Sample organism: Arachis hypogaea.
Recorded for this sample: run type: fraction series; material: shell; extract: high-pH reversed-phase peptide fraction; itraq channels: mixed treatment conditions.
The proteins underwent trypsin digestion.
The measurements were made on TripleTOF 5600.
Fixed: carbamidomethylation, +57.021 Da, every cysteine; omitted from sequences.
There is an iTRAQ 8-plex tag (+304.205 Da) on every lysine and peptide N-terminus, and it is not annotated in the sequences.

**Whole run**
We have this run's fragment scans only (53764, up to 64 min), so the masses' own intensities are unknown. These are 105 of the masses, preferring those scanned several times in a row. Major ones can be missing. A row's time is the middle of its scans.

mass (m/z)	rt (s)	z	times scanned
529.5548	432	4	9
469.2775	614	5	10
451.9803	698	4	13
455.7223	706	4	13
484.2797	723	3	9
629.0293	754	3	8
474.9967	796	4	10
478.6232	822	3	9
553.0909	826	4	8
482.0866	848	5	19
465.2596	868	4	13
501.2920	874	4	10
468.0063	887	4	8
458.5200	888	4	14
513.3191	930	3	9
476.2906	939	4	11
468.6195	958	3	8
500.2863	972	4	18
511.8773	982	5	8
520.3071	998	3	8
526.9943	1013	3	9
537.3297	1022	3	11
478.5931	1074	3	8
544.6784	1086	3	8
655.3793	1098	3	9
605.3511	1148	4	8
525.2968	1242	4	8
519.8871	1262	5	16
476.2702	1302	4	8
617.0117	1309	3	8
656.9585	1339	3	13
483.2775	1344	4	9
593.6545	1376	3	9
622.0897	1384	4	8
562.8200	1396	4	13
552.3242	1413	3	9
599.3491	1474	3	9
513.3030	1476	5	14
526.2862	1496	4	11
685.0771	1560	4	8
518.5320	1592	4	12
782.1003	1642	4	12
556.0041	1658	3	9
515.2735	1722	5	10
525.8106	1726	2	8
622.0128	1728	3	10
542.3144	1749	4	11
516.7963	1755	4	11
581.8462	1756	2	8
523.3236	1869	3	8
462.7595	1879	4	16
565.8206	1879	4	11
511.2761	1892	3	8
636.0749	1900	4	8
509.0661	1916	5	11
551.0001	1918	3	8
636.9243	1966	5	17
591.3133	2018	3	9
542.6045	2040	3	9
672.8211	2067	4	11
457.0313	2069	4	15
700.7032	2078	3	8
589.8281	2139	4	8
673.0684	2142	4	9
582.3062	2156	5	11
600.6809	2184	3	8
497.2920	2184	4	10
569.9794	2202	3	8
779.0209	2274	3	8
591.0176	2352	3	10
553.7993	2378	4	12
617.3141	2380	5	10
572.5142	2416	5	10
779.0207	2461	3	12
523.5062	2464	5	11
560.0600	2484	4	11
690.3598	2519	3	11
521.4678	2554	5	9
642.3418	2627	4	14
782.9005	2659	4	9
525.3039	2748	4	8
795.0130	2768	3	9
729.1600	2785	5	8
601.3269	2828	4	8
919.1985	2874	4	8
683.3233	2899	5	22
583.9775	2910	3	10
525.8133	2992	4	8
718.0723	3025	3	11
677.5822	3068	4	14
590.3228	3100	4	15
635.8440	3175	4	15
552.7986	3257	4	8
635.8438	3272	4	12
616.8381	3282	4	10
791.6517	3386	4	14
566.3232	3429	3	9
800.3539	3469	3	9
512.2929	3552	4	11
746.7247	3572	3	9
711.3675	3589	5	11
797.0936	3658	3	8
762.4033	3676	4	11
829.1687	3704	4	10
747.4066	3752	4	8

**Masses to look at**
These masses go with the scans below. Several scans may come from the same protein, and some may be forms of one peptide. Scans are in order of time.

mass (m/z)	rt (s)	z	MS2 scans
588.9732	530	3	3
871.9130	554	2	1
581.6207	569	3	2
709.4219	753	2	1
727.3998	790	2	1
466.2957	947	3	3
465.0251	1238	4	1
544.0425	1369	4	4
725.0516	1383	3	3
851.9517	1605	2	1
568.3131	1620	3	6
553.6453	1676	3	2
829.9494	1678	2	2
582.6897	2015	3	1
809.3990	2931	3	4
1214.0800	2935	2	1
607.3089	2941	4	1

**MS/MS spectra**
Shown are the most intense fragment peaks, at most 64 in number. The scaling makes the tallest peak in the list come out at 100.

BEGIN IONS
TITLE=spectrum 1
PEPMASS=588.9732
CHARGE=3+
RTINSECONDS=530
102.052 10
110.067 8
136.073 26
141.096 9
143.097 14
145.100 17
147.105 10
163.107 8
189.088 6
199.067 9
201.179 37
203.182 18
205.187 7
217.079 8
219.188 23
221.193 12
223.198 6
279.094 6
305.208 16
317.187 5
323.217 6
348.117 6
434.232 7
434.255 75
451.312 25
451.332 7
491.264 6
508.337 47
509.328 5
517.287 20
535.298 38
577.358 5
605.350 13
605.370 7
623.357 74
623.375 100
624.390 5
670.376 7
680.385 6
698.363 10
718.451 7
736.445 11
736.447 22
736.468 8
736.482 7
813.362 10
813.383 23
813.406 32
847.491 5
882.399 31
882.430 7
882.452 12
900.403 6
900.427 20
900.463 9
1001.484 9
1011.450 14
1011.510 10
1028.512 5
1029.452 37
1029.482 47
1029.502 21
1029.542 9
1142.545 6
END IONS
Leading candidate: ETYDSELN[Deamidated]GK [very high]
From: Protein argonaute (Ahy_A07g031552, A0A445C479)
Assigned peaks:
mz,ion
451.312,y1+
508.337,y2+
623.375,y3+
736.447,y4+
434.255,b1+
535.298,b2+
698.363,b3+
813.383,b4+
900.427,b5+
1029.482,b6+
1142.545,b7+
605.350,y3-H2O+
847.491,y5-H2O+
517.287,b2-H2O+
882.430,b5-H2O+
1011.450,b6-H2O+
670.376,a3+
189.088,internal-SE-CO
217.079,internal-SE
136.073,immonium Y

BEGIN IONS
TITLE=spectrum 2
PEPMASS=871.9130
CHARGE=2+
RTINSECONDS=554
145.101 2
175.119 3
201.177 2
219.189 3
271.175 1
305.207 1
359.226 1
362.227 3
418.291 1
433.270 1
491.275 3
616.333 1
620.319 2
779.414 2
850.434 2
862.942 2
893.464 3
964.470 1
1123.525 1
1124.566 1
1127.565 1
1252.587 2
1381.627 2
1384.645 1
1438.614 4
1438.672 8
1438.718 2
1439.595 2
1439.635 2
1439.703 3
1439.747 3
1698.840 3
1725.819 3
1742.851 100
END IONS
Leading candidate: GEETENYQEAIR [very high]
From: Protein argonaute (Ahy_A07g031552, A0A445C479)
Assigned peaks:
mz,ion
175.119,y1+
616.333,y5+
779.414,y6+
893.464,y7+
1123.525,y9+
1252.587,y10+
1381.627,y11+
362.227,b1+
491.275,b2+
620.319,b3+
964.470,b6+
271.175,y2-NH3+
1438.614,b10-NH3+
1742.851,precursor+

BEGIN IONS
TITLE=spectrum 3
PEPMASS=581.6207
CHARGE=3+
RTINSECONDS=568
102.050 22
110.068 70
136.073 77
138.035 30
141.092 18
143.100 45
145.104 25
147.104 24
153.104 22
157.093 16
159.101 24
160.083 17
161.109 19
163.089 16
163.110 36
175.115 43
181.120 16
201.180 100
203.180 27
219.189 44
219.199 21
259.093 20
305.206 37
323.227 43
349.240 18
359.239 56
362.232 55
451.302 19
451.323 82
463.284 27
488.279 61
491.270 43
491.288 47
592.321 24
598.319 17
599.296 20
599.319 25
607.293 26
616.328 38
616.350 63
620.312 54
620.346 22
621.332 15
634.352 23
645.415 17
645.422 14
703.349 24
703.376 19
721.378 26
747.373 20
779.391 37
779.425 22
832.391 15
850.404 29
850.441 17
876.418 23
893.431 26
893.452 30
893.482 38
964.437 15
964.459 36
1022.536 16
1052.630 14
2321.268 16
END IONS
The same neutral mass as scan 2, at another charge and at about the same time. The peaks in common include that scan's b1+, b2+, b3+, b6+, y1+ and y7+.
Leading candidate: GEETENYQEAIR [very high]
From: Protein argonaute (Ahy_A07g031552, A0A445C479)
Assigned peaks:
mz,ion
175.115,y1+
359.239,y3+
488.279,y4+
616.350,y5+
779.391,y6+
893.452,y7+
362.232,b1+
491.270,b2+
620.312,b3+
721.378,b4+
850.404,b5+
964.459,b6+
598.319,y5-H2O+
599.319,y5-NH3+
876.418,y7-NH3+
703.349,b4-H2O+
832.391,b5-H2O+
463.284,a2+
592.321,a3+
136.073,immonium Y

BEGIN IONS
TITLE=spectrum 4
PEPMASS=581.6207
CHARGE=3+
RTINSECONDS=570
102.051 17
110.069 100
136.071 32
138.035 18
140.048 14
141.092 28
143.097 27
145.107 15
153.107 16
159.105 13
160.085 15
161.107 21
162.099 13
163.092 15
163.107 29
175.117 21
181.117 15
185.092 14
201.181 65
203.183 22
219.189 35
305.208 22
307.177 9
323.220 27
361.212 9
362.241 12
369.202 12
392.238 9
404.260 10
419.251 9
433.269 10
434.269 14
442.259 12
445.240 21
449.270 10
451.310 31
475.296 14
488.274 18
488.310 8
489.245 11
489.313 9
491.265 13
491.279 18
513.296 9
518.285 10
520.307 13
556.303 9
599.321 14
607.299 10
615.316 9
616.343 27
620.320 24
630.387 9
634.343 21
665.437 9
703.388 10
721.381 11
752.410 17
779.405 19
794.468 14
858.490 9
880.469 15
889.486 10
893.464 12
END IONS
The same precursor as scan 3 and at about the same time. The peaks in common include scan 3's b2+, b3+, b4+, y1+, y4+, y5+, y6+ and y7+.
Leading candidate: GEETENYQEAIR [very high]
From: Protein argonaute (Ahy_A07g031552, A0A445C479)
Assigned peaks:
mz,ion
175.117,y1+
488.274,y4+
616.343,y5+
779.405,y6+
893.464,y7+
362.241,b1+
491.279,b2+
620.320,b3+
721.381,b4+
599.321,y5-NH3+

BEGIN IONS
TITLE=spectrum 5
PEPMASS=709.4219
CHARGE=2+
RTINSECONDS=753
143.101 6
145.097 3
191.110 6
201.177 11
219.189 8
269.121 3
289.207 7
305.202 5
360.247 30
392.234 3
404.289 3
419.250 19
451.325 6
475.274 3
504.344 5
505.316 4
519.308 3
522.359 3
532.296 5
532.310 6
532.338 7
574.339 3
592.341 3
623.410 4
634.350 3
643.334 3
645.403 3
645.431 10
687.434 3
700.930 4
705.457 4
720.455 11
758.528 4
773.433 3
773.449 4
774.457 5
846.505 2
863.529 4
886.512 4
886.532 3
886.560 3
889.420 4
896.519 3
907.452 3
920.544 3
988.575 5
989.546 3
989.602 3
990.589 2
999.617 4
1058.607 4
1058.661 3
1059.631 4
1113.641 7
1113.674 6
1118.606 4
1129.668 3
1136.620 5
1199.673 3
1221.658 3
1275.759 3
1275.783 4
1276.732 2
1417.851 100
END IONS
Leading candidate: NLINHAK [very high]
From: glucan endo-1,3-beta-D-glucosidase (Ahy_A03g016188, A0A445E2P7)
Assigned peaks:
mz,ion
451.325,y1+
522.359,y2+
773.449,y4+
886.532,y5+
999.617,y6+
419.250,b1+
532.338,b2+
645.431,b3+
896.519,b5+
505.316,y2-NH3+
475.274,b6-H2O++
504.344,a2+
700.930,precursor-NH3++

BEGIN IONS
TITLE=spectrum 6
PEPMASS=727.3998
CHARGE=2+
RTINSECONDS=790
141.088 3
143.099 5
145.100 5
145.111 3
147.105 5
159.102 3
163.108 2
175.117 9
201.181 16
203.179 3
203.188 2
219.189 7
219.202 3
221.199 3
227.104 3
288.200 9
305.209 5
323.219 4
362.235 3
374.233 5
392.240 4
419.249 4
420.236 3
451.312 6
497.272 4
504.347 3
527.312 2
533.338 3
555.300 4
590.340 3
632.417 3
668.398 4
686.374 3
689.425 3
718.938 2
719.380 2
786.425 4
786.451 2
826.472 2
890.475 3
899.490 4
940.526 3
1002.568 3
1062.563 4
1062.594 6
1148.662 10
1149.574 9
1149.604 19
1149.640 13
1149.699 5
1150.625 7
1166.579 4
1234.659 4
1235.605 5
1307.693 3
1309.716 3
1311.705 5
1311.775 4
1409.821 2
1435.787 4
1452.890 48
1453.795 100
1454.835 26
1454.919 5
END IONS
Leading candidate: SYLTGNPEIR [high]
From: MHD domain-containing protein (Ahy_B06g079866, A0A444YGE5)
Assigned peaks:
mz,ion
175.117,y1+
288.200,y2+
786.425,y7+
899.490,y8+
1062.563,y9+
392.240,b1+
555.300,b2+
668.398,b3+
826.472,b5+
1166.579,b8+
497.272,y4-NH3+
1149.574,b8-NH3+
527.312,a2+
305.209,intact tag

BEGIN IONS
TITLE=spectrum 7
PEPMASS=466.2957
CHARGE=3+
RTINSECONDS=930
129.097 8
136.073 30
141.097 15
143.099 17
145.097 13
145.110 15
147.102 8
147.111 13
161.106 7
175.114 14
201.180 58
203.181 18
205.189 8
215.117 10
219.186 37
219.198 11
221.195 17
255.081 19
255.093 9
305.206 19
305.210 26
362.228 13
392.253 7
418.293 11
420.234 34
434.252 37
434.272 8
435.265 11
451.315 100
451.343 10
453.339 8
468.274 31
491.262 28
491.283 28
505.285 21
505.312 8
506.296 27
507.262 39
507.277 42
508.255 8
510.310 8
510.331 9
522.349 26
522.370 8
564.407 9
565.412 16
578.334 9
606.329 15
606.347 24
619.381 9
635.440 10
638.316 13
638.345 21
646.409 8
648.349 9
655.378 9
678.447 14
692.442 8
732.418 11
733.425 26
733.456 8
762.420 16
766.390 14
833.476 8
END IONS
Leading candidate: SDVVGALK [low]
From: MHD domain-containing protein (Ahy_A03g011140, A0A445DPR4), if the peptide is right
Assigned peaks:
mz,ion
451.315,y1+
564.407,y2+
635.440,y3+
392.253,b1+
507.277,b2+
606.347,b3+
762.420,b5+
833.476,b6+

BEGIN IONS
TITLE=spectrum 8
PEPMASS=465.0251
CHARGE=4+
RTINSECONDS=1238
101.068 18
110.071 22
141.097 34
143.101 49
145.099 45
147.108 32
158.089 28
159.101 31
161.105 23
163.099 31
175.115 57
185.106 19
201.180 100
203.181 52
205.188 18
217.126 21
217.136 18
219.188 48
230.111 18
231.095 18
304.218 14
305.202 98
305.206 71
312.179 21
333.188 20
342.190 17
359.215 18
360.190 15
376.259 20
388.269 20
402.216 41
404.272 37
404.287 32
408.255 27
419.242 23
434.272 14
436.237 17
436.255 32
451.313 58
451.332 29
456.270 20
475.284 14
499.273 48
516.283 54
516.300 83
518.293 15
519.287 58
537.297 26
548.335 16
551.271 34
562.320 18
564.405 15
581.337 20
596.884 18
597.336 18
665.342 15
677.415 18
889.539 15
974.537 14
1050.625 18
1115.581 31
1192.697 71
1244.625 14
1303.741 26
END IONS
Leading candidate: MTQPFKPPFR [high]
From: MHD domain-containing protein (Ahy_B06g079866, A0A444YGE5)
Assigned peaks:
mz,ion
419.242,y3+
516.300,y4+
548.335,y6++
1192.697,y7+
436.255,b1+
537.297,b2+
158.089,y1-NH3+
402.216,y3-NH3+
499.273,y4-NH3+
1303.741,y8-NH3+
519.287,b2-H2O+
408.255,a1+

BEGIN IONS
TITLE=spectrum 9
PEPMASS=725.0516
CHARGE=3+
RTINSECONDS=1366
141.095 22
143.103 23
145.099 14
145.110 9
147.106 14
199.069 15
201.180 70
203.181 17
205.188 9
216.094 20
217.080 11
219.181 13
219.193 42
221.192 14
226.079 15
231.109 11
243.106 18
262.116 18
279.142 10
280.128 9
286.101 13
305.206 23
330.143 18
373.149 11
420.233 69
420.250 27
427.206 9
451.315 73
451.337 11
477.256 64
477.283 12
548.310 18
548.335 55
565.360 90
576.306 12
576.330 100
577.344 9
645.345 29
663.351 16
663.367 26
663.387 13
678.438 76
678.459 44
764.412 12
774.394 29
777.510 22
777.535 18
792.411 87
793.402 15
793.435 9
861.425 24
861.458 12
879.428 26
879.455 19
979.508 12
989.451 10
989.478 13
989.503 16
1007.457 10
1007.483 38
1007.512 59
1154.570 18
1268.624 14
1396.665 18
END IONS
Leading candidate: DGVSESQFNQVLNK [very high]
From: Protein argonaute (Ahy_A07g031552, A0A445C479)
Assigned peaks:
mz,ion
451.315,y1+
565.360,y2+
678.438,y3+
777.510,y4+
420.233,b1+
477.256,b2+
576.330,b3+
663.367,b4+
792.411,b5+
879.428,b6+
1007.483,b7+
1154.570,b8+
1268.624,b9+
1396.665,b10+
645.345,b4-H2O+
774.394,b5-H2O+
861.425,b6-H2O+
989.478,b7-H2O+
548.335,a3+
764.412,a5+
199.069,internal-SE-H2O
217.080,internal-SE
243.106,internal-NQ
262.116,internal-FN

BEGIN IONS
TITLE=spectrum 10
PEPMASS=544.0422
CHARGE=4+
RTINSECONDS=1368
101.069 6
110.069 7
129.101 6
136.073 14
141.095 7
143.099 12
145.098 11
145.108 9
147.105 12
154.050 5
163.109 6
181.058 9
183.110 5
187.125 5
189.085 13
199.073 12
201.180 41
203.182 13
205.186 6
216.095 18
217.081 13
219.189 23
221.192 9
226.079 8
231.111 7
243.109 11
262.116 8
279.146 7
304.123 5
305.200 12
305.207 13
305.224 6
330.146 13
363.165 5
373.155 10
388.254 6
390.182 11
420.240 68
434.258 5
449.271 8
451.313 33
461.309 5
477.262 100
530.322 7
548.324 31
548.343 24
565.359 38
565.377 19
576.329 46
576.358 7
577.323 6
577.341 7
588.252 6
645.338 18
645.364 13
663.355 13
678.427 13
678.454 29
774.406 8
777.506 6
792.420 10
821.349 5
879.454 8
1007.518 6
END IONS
Same neutral mass as scan 9, at another charge and at about the same time. The peaks in common include that scan's b2+, b3+, b4+, b5+, y1+, y2+, y3+ and y4+.
Leading candidate: DGVSESQFNQVLNK [very high]
From: Protein argonaute (Ahy_A07g031552, A0A445C479)
Assigned peaks:
mz,ion
451.313,y1+
565.359,y2+
678.454,y3+
777.506,y4+
420.240,b1+
477.262,b2+
576.329,b3+
663.355,b4+
792.420,b5+
645.338,b4-H2O+
774.406,b5-H2O+
449.271,a2+
548.343,a3+
189.085,internal-SE-CO
199.073,internal-SE-H2O
216.095,internal-SQ
217.081,internal-SE
243.109,internal-NQ
363.165,internal-SQF

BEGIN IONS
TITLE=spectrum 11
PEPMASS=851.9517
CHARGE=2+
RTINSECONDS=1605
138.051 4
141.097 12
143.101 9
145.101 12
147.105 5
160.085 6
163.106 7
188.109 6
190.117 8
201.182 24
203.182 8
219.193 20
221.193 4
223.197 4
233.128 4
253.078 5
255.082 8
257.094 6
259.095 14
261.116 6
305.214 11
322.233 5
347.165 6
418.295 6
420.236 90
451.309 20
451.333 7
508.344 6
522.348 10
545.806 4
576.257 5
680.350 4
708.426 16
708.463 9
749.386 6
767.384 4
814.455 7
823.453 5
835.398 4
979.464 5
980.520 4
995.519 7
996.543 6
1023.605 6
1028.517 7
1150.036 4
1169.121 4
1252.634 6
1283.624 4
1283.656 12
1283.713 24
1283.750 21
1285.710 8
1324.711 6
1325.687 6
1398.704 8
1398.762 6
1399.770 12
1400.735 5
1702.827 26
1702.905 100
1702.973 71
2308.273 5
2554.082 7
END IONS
Leading candidate: DPYSLDWAK [very high]
From: Protein argonaute (Ahy_A07g031552, A0A445C479)
Assigned peaks:
mz,ion
451.309,y1+
522.348,y2+
708.426,y3+
823.453,y4+
1283.713,y8+
420.236,b1+
680.350,b3+
767.384,b4+
1252.634,b8+
749.386,b4-H2O+
1702.905,precursor+

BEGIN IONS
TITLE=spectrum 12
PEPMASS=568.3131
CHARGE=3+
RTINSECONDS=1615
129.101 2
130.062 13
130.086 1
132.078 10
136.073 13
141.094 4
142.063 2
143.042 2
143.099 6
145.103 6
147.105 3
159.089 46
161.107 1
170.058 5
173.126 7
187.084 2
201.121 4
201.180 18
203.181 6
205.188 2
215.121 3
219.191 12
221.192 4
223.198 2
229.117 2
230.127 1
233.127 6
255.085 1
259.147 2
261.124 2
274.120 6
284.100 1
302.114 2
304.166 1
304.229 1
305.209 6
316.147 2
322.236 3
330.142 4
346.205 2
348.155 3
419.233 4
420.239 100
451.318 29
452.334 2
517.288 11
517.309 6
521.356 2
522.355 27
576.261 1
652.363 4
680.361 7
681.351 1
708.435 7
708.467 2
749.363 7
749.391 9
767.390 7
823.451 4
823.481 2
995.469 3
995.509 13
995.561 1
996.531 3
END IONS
The same neutral mass as scan 11, in a different charge state and at about the same time. Recurring here: scan 11's b1+, b3+, b4+, y1+, y2+, y3+ and y4+.
Leading candidate: DPYSLDWAK [very high]
From: Protein argonaute (Ahy_A07g031552, A0A445C479)
Assigned peaks:
mz,ion
451.318,y1+
522.355,y2+
708.435,y3+
823.451,y4+
420.239,b1+
517.288,b2+
680.361,b3+
767.390,b4+
995.509,b6+
346.205,y3-NH3++
749.391,b4-H2O+
652.363,a3+
229.117,internal-LD
233.127,internal-PY-CO
261.124,internal-PY
274.120,internal-DW-CO
302.114,internal-DW
330.142,internal-PYS-H2O
348.155,internal-PYS
136.073,immonium Y
159.089,immonium W

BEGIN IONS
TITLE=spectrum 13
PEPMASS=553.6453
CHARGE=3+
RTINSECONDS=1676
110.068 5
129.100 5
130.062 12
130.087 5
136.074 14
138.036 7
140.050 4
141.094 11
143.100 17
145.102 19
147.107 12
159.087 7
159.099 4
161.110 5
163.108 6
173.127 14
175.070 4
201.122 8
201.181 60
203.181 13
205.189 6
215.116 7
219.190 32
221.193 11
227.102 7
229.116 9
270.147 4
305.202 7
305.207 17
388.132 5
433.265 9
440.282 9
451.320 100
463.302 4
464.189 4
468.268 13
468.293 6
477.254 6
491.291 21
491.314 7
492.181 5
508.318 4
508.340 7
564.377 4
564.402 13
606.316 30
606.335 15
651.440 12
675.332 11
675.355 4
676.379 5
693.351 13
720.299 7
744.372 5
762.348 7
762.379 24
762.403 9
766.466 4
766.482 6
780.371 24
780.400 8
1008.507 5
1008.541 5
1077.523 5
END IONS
Leading candidate: WDSSLDSLK [very high]
From: O-fucosyltransferase family protein (Ahy_B09g094593, A0A444XBP1)
Assigned peaks:
mz,ion
451.320,y1+
564.402,y2+
651.440,y3+
766.466,y4+
440.282,y5++
491.291,b1+
606.316,b2+
693.351,b3+
780.371,b4+
1008.507,b6+
675.332,b3-H2O+
762.379,b4-H2O+
1077.523,b7-H2O+
463.302,a1+

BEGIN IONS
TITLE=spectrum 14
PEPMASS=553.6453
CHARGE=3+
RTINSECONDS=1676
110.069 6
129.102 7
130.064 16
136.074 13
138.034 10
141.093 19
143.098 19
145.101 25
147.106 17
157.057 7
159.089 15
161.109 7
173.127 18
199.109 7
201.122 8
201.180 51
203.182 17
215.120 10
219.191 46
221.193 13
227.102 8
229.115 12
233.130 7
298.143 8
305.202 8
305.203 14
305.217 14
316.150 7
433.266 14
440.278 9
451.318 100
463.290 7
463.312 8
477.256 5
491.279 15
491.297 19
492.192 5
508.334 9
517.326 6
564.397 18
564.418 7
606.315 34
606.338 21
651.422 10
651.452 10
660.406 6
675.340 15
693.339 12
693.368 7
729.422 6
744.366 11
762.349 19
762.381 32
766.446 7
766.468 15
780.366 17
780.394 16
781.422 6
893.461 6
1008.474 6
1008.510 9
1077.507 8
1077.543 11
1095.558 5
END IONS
Same precursor as scan 13 and at about the same time. Shared peaks include scan 13's b1+, b2+, b3+, b6+, y1+, y2+, y4+ and y5++.
Leading candidate: WDSSLDSLK [very high]
From: O-fucosyltransferase family protein (Ahy_B09g094593, A0A444XBP1)
Assigned peaks:
mz,ion
451.318,y1+
564.397,y2+
651.422,y3+
766.468,y4+
440.278,y5++
491.297,b1+
606.315,b2+
693.339,b3+
780.394,b4+
893.461,b5+
1008.510,b6+
675.340,b3-H2O+
762.381,b4-H2O+
1077.507,b7-H2O+
463.290,a1+
316.150,internal-SLD
159.089,immonium W

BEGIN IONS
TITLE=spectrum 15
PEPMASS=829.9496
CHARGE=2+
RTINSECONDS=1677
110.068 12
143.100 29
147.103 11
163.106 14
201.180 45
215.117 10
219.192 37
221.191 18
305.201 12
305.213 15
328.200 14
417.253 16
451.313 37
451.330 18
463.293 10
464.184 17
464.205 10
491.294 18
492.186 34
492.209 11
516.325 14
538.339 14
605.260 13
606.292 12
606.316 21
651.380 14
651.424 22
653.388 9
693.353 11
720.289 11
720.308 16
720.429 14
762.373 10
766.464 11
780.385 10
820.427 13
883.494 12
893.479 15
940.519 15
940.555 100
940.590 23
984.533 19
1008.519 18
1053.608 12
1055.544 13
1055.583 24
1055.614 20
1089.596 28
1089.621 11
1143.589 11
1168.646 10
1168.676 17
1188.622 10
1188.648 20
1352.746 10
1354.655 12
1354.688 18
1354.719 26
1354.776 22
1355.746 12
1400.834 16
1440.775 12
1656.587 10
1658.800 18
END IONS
The same neutral mass as scan 13, at another charge and at about the same time. Shared peaks include scan 13's b1+, b2+, b3+, b4+, y1+, y3+ and y4+.
Leading candidate: WDSSLDSLK [very high]
From: O-fucosyltransferase family protein (Ahy_B09g094593, A0A444XBP1)
Assigned peaks:
mz,ion
451.313,y1+
651.424,y3+
766.464,y4+
1053.608,y7+
1168.646,y8+
491.294,b1+
606.316,b2+
693.353,b3+
780.385,b4+
893.479,b5+
762.373,b4-H2O+
463.293,a1+
305.213,intact tag

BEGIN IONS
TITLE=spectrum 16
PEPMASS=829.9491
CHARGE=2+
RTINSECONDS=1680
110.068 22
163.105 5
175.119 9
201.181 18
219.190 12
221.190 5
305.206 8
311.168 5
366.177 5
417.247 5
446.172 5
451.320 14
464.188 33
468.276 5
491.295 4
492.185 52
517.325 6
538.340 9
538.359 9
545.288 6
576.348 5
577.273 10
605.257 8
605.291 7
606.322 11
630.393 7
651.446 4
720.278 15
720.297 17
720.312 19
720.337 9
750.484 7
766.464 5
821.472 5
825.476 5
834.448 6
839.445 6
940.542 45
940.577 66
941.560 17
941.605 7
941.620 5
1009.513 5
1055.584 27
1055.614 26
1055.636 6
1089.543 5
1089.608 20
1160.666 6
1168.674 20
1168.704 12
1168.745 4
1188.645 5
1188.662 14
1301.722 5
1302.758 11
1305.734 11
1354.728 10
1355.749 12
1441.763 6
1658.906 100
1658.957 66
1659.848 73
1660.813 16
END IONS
Same precursor as scan 15 and at about the same time. Shared peaks include scan 15's b1+, b2+, y1+ and y4+.
Leading candidate: WDSSLDSLK [high]
From: O-fucosyltransferase family protein (Ahy_B09g094593, A0A444XBP1)
Assigned peaks:
mz,ion
451.320,y1+
766.464,y4+
491.295,b1+
606.322,b2+

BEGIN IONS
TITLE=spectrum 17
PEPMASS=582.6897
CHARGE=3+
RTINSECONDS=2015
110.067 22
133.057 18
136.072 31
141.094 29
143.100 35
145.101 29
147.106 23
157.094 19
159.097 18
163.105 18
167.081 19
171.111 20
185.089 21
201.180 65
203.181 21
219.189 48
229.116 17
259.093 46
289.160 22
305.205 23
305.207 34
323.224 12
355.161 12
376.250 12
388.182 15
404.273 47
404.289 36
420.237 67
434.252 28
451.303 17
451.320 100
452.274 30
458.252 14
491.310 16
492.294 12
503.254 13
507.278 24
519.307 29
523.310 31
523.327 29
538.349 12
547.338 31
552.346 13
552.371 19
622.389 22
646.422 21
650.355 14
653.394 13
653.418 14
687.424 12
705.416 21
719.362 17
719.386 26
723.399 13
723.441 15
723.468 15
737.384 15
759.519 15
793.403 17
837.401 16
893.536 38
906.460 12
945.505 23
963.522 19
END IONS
Leading candidate: FAVTLGLSTTK [very high]
From: Carboxypeptidase (Ahy_B03g068592, A0A445AA79)
Assigned peaks:
mz,ion
451.320,y1+
552.371,y2+
653.418,y3+
452.274,b1+
523.310,b2+
622.389,b3+
723.441,b4+
893.536,b6+
705.416,b4-H2O+

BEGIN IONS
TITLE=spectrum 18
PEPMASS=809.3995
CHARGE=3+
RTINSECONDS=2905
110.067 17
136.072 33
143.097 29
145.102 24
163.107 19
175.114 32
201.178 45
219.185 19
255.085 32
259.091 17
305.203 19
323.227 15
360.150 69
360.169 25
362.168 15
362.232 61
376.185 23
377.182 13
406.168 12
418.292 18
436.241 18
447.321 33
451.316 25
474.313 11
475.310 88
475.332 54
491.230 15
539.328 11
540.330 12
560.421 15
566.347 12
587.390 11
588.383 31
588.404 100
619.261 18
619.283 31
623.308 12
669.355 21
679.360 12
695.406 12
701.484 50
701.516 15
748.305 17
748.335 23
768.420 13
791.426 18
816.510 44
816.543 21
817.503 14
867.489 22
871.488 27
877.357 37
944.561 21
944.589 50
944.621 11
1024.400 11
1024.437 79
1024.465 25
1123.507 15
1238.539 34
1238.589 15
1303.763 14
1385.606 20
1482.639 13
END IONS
Leading candidate: GIIIDQPFDVFEEQNSN[Deamidated]R [high]
From: Protein argonaute (Ahy_A07g031552, A0A445C479)
Assigned peaks:
mz,ion
377.182,y3+
491.230,y4+
619.283,y5+
748.335,y6+
877.357,y7+
1024.437,y8+
1123.507,y9+
1238.539,y10+
1385.606,y11+
1482.639,y12+
362.232,b1+
475.310,b2+
588.404,b3+
701.484,b4+
816.510,b5+
944.561,b6+
360.150,y3-NH3+
1024.465,y17-NH3++
447.321,a2+
376.185,internal-VFE

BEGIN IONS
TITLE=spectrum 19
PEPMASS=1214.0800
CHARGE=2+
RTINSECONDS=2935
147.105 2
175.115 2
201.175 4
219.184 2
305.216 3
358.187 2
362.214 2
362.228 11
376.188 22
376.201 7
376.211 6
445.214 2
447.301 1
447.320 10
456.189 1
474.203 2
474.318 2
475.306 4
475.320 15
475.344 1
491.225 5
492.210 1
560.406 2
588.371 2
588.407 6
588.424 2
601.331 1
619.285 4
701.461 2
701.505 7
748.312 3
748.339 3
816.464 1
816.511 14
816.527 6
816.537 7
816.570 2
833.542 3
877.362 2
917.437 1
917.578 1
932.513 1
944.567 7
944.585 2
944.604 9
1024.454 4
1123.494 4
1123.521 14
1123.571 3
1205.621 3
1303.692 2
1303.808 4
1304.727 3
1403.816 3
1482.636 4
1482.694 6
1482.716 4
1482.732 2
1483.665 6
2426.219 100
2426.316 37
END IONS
Leading candidate: GIIIDQPFDVFEEQN[Deamidated]SNR with an M+1 precursor [high]
From: Protein argonaute (Ahy_A07g031552, A0A445C479)
Assigned peaks:
mz,ion
376.188,y3+
491.225,y4+
619.285,y5+
748.312,y6+
877.362,y7+
1123.494,y9+
1482.636,y12+
362.228,b1+
475.320,b2+
588.407,b3+
816.511,b5+
944.567,b6+
358.187,y3-H2O+
474.203,y4-NH3+
447.320,a2+
560.406,a3+

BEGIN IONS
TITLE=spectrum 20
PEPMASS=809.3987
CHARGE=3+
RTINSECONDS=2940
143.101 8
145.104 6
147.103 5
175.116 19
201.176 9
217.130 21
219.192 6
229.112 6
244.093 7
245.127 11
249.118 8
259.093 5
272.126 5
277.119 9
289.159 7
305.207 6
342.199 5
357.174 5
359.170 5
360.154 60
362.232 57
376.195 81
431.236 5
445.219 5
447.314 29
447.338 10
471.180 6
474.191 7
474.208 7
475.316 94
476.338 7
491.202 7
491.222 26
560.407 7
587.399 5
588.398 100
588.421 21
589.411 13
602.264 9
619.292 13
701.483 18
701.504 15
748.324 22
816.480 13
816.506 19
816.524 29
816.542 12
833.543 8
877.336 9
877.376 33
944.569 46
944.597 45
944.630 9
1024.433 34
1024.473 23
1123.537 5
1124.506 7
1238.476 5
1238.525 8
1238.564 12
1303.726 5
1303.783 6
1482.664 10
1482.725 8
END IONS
The same precursor as scan 18. A modification may sit on another residue here, which would move the fragments between the two sites. Shared peaks include scan 18's b5+, b6+, y4+, y6+, y7+, y8+, y10+ and y12+.
Leading candidate: GIIIDQPFDVFEEQN[Deamidated]SNR [very high]
From: Protein argonaute (Ahy_A07g031552, A0A445C479)
Assigned peaks:
mz,ion
175.116,y1+
289.159,y2+
376.195,y3+
491.222,y4+
748.324,y6+
877.376,y7+
1024.433,y8+
1238.525,y10+
1482.664,y12+
362.232,b1+
475.316,b2+
588.398,b3+
701.483,b4+
816.506,b5+
944.569,b6+
1303.726,b9+
359.170,y3-NH3+
474.191,y4-NH3+
602.264,y5-NH3+
1024.473,y17-NH3++
560.407,a3+
244.093,internal-DQ
245.127,internal-PF
259.093,internal-EE
277.119,internal-FE
342.199,internal-IID
357.174,internal-IDQ
360.154,internal-PFD

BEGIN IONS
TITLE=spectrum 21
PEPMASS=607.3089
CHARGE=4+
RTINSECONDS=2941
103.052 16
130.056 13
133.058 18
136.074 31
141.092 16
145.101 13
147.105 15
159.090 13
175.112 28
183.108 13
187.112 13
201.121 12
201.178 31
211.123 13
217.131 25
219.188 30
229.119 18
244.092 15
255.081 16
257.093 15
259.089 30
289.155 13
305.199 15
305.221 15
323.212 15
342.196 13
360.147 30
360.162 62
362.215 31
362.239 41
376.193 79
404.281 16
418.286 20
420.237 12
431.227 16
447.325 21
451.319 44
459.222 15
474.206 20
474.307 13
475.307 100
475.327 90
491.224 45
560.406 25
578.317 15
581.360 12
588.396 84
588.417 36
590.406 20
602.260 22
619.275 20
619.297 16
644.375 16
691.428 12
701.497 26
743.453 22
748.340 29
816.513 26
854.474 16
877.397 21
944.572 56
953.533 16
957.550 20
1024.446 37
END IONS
The same neutral mass as scan 18, at another charge. A modification may sit on another residue here, which would move the fragments between the two sites. The peaks in common include that scan's b1+, b3+, b4+, b5+, b6+, y4+, y5+ and y8+.
Leading candidate: GIIIDQPFDVFEEQN[Deamidated]SNR [high]; or GIIIDQPFDVFEEQNSN[Deamidated]R [very low]
The fragments leave the site open.
From: Protein argonaute (Ahy_A07g031552, A0A445C479)
Assigned peaks, assuming the first:
mz,ion
376.193,y3+
491.224,y4+
619.275,y5+
1024.446,y8+
362.239,b1+
475.327,b2+
588.396,b3+
701.497,b4+
816.513,b5+
944.572,b6+
602.260,y5-NH3+
447.325,a2+
560.406,a3+
459.222,internal-PFDV

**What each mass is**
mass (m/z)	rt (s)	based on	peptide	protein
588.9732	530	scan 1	ETYDSELN[Deamidated]GK	Protein argonaute (A0A445C479)
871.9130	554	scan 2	GEETENYQEAIR	Protein argonaute (A0A445C479)
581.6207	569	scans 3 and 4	GEETENYQEAIR	Protein argonaute (A0A445C479)
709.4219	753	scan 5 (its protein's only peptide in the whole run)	NLINHAK	glucan endo-1,3-beta-D-glucosidase (A0A445E2P7) (rests on one peptide)
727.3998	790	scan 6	SYLTGNPEIR	MHD domain-containing protein (A0A444YGE5)
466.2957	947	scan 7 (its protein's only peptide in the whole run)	SDVVGALK (uncertain)	MHD domain-containing protein (A0A445DPR4), if the peptide is right (rests on one peptide)
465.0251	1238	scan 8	MTQPFKPPFR	MHD domain-containing protein (A0A444YGE5)
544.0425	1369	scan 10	DGVSESQFNQVLNK	Protein argonaute (A0A445C479)
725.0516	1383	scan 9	DGVSESQFNQVLNK	Protein argonaute (A0A445C479)
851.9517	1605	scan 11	DPYSLDWAK	Protein argonaute (A0A445C479)
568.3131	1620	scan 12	DPYSLDWAK	Protein argonaute (A0A445C479)
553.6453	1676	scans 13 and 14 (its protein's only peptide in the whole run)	WDSSLDSLK	O-fucosyltransferase family protein (A0A444XBP1) (rests on one peptide)
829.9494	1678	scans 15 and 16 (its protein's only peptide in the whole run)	WDSSLDSLK	O-fucosyltransferase family protein (A0A444XBP1) (rests on one peptide)
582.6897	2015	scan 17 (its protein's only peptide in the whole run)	FAVTLGLSTTK	Carboxypeptidase (A0A445AA79) (rests on one peptide)
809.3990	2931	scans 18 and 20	GIIIDQPFDVFEEQN[Deamidated]SNR	Protein argonaute (A0A445C479)
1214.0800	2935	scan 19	GIIIDQPFDVFEEQN[Deamidated]SNR with an M+1 precursor	Protein argonaute (A0A445C479)
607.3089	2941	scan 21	GIIIDQPFDVFEEQN[Deamidated]SNR (site uncertain)	Protein argonaute (A0A445C479)

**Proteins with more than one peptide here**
- Scans 1, 2, 3, 4, 9, 10, 11, 12, 18, 19, 20 and 21: 5 peptides of Protein argonaute (Ahy_A07g031552, A0A445C479). These scans cover residues 106-115, 200-211, 294-302, 522-539 and 729-742 of its 911 residues.
- Scans 6 and 8: 2 peptides of MHD domain-containing protein (Ahy_B06g079866, A0A444YGE5). These scans cover residues 472-481 and 539-548 of its 700 residues.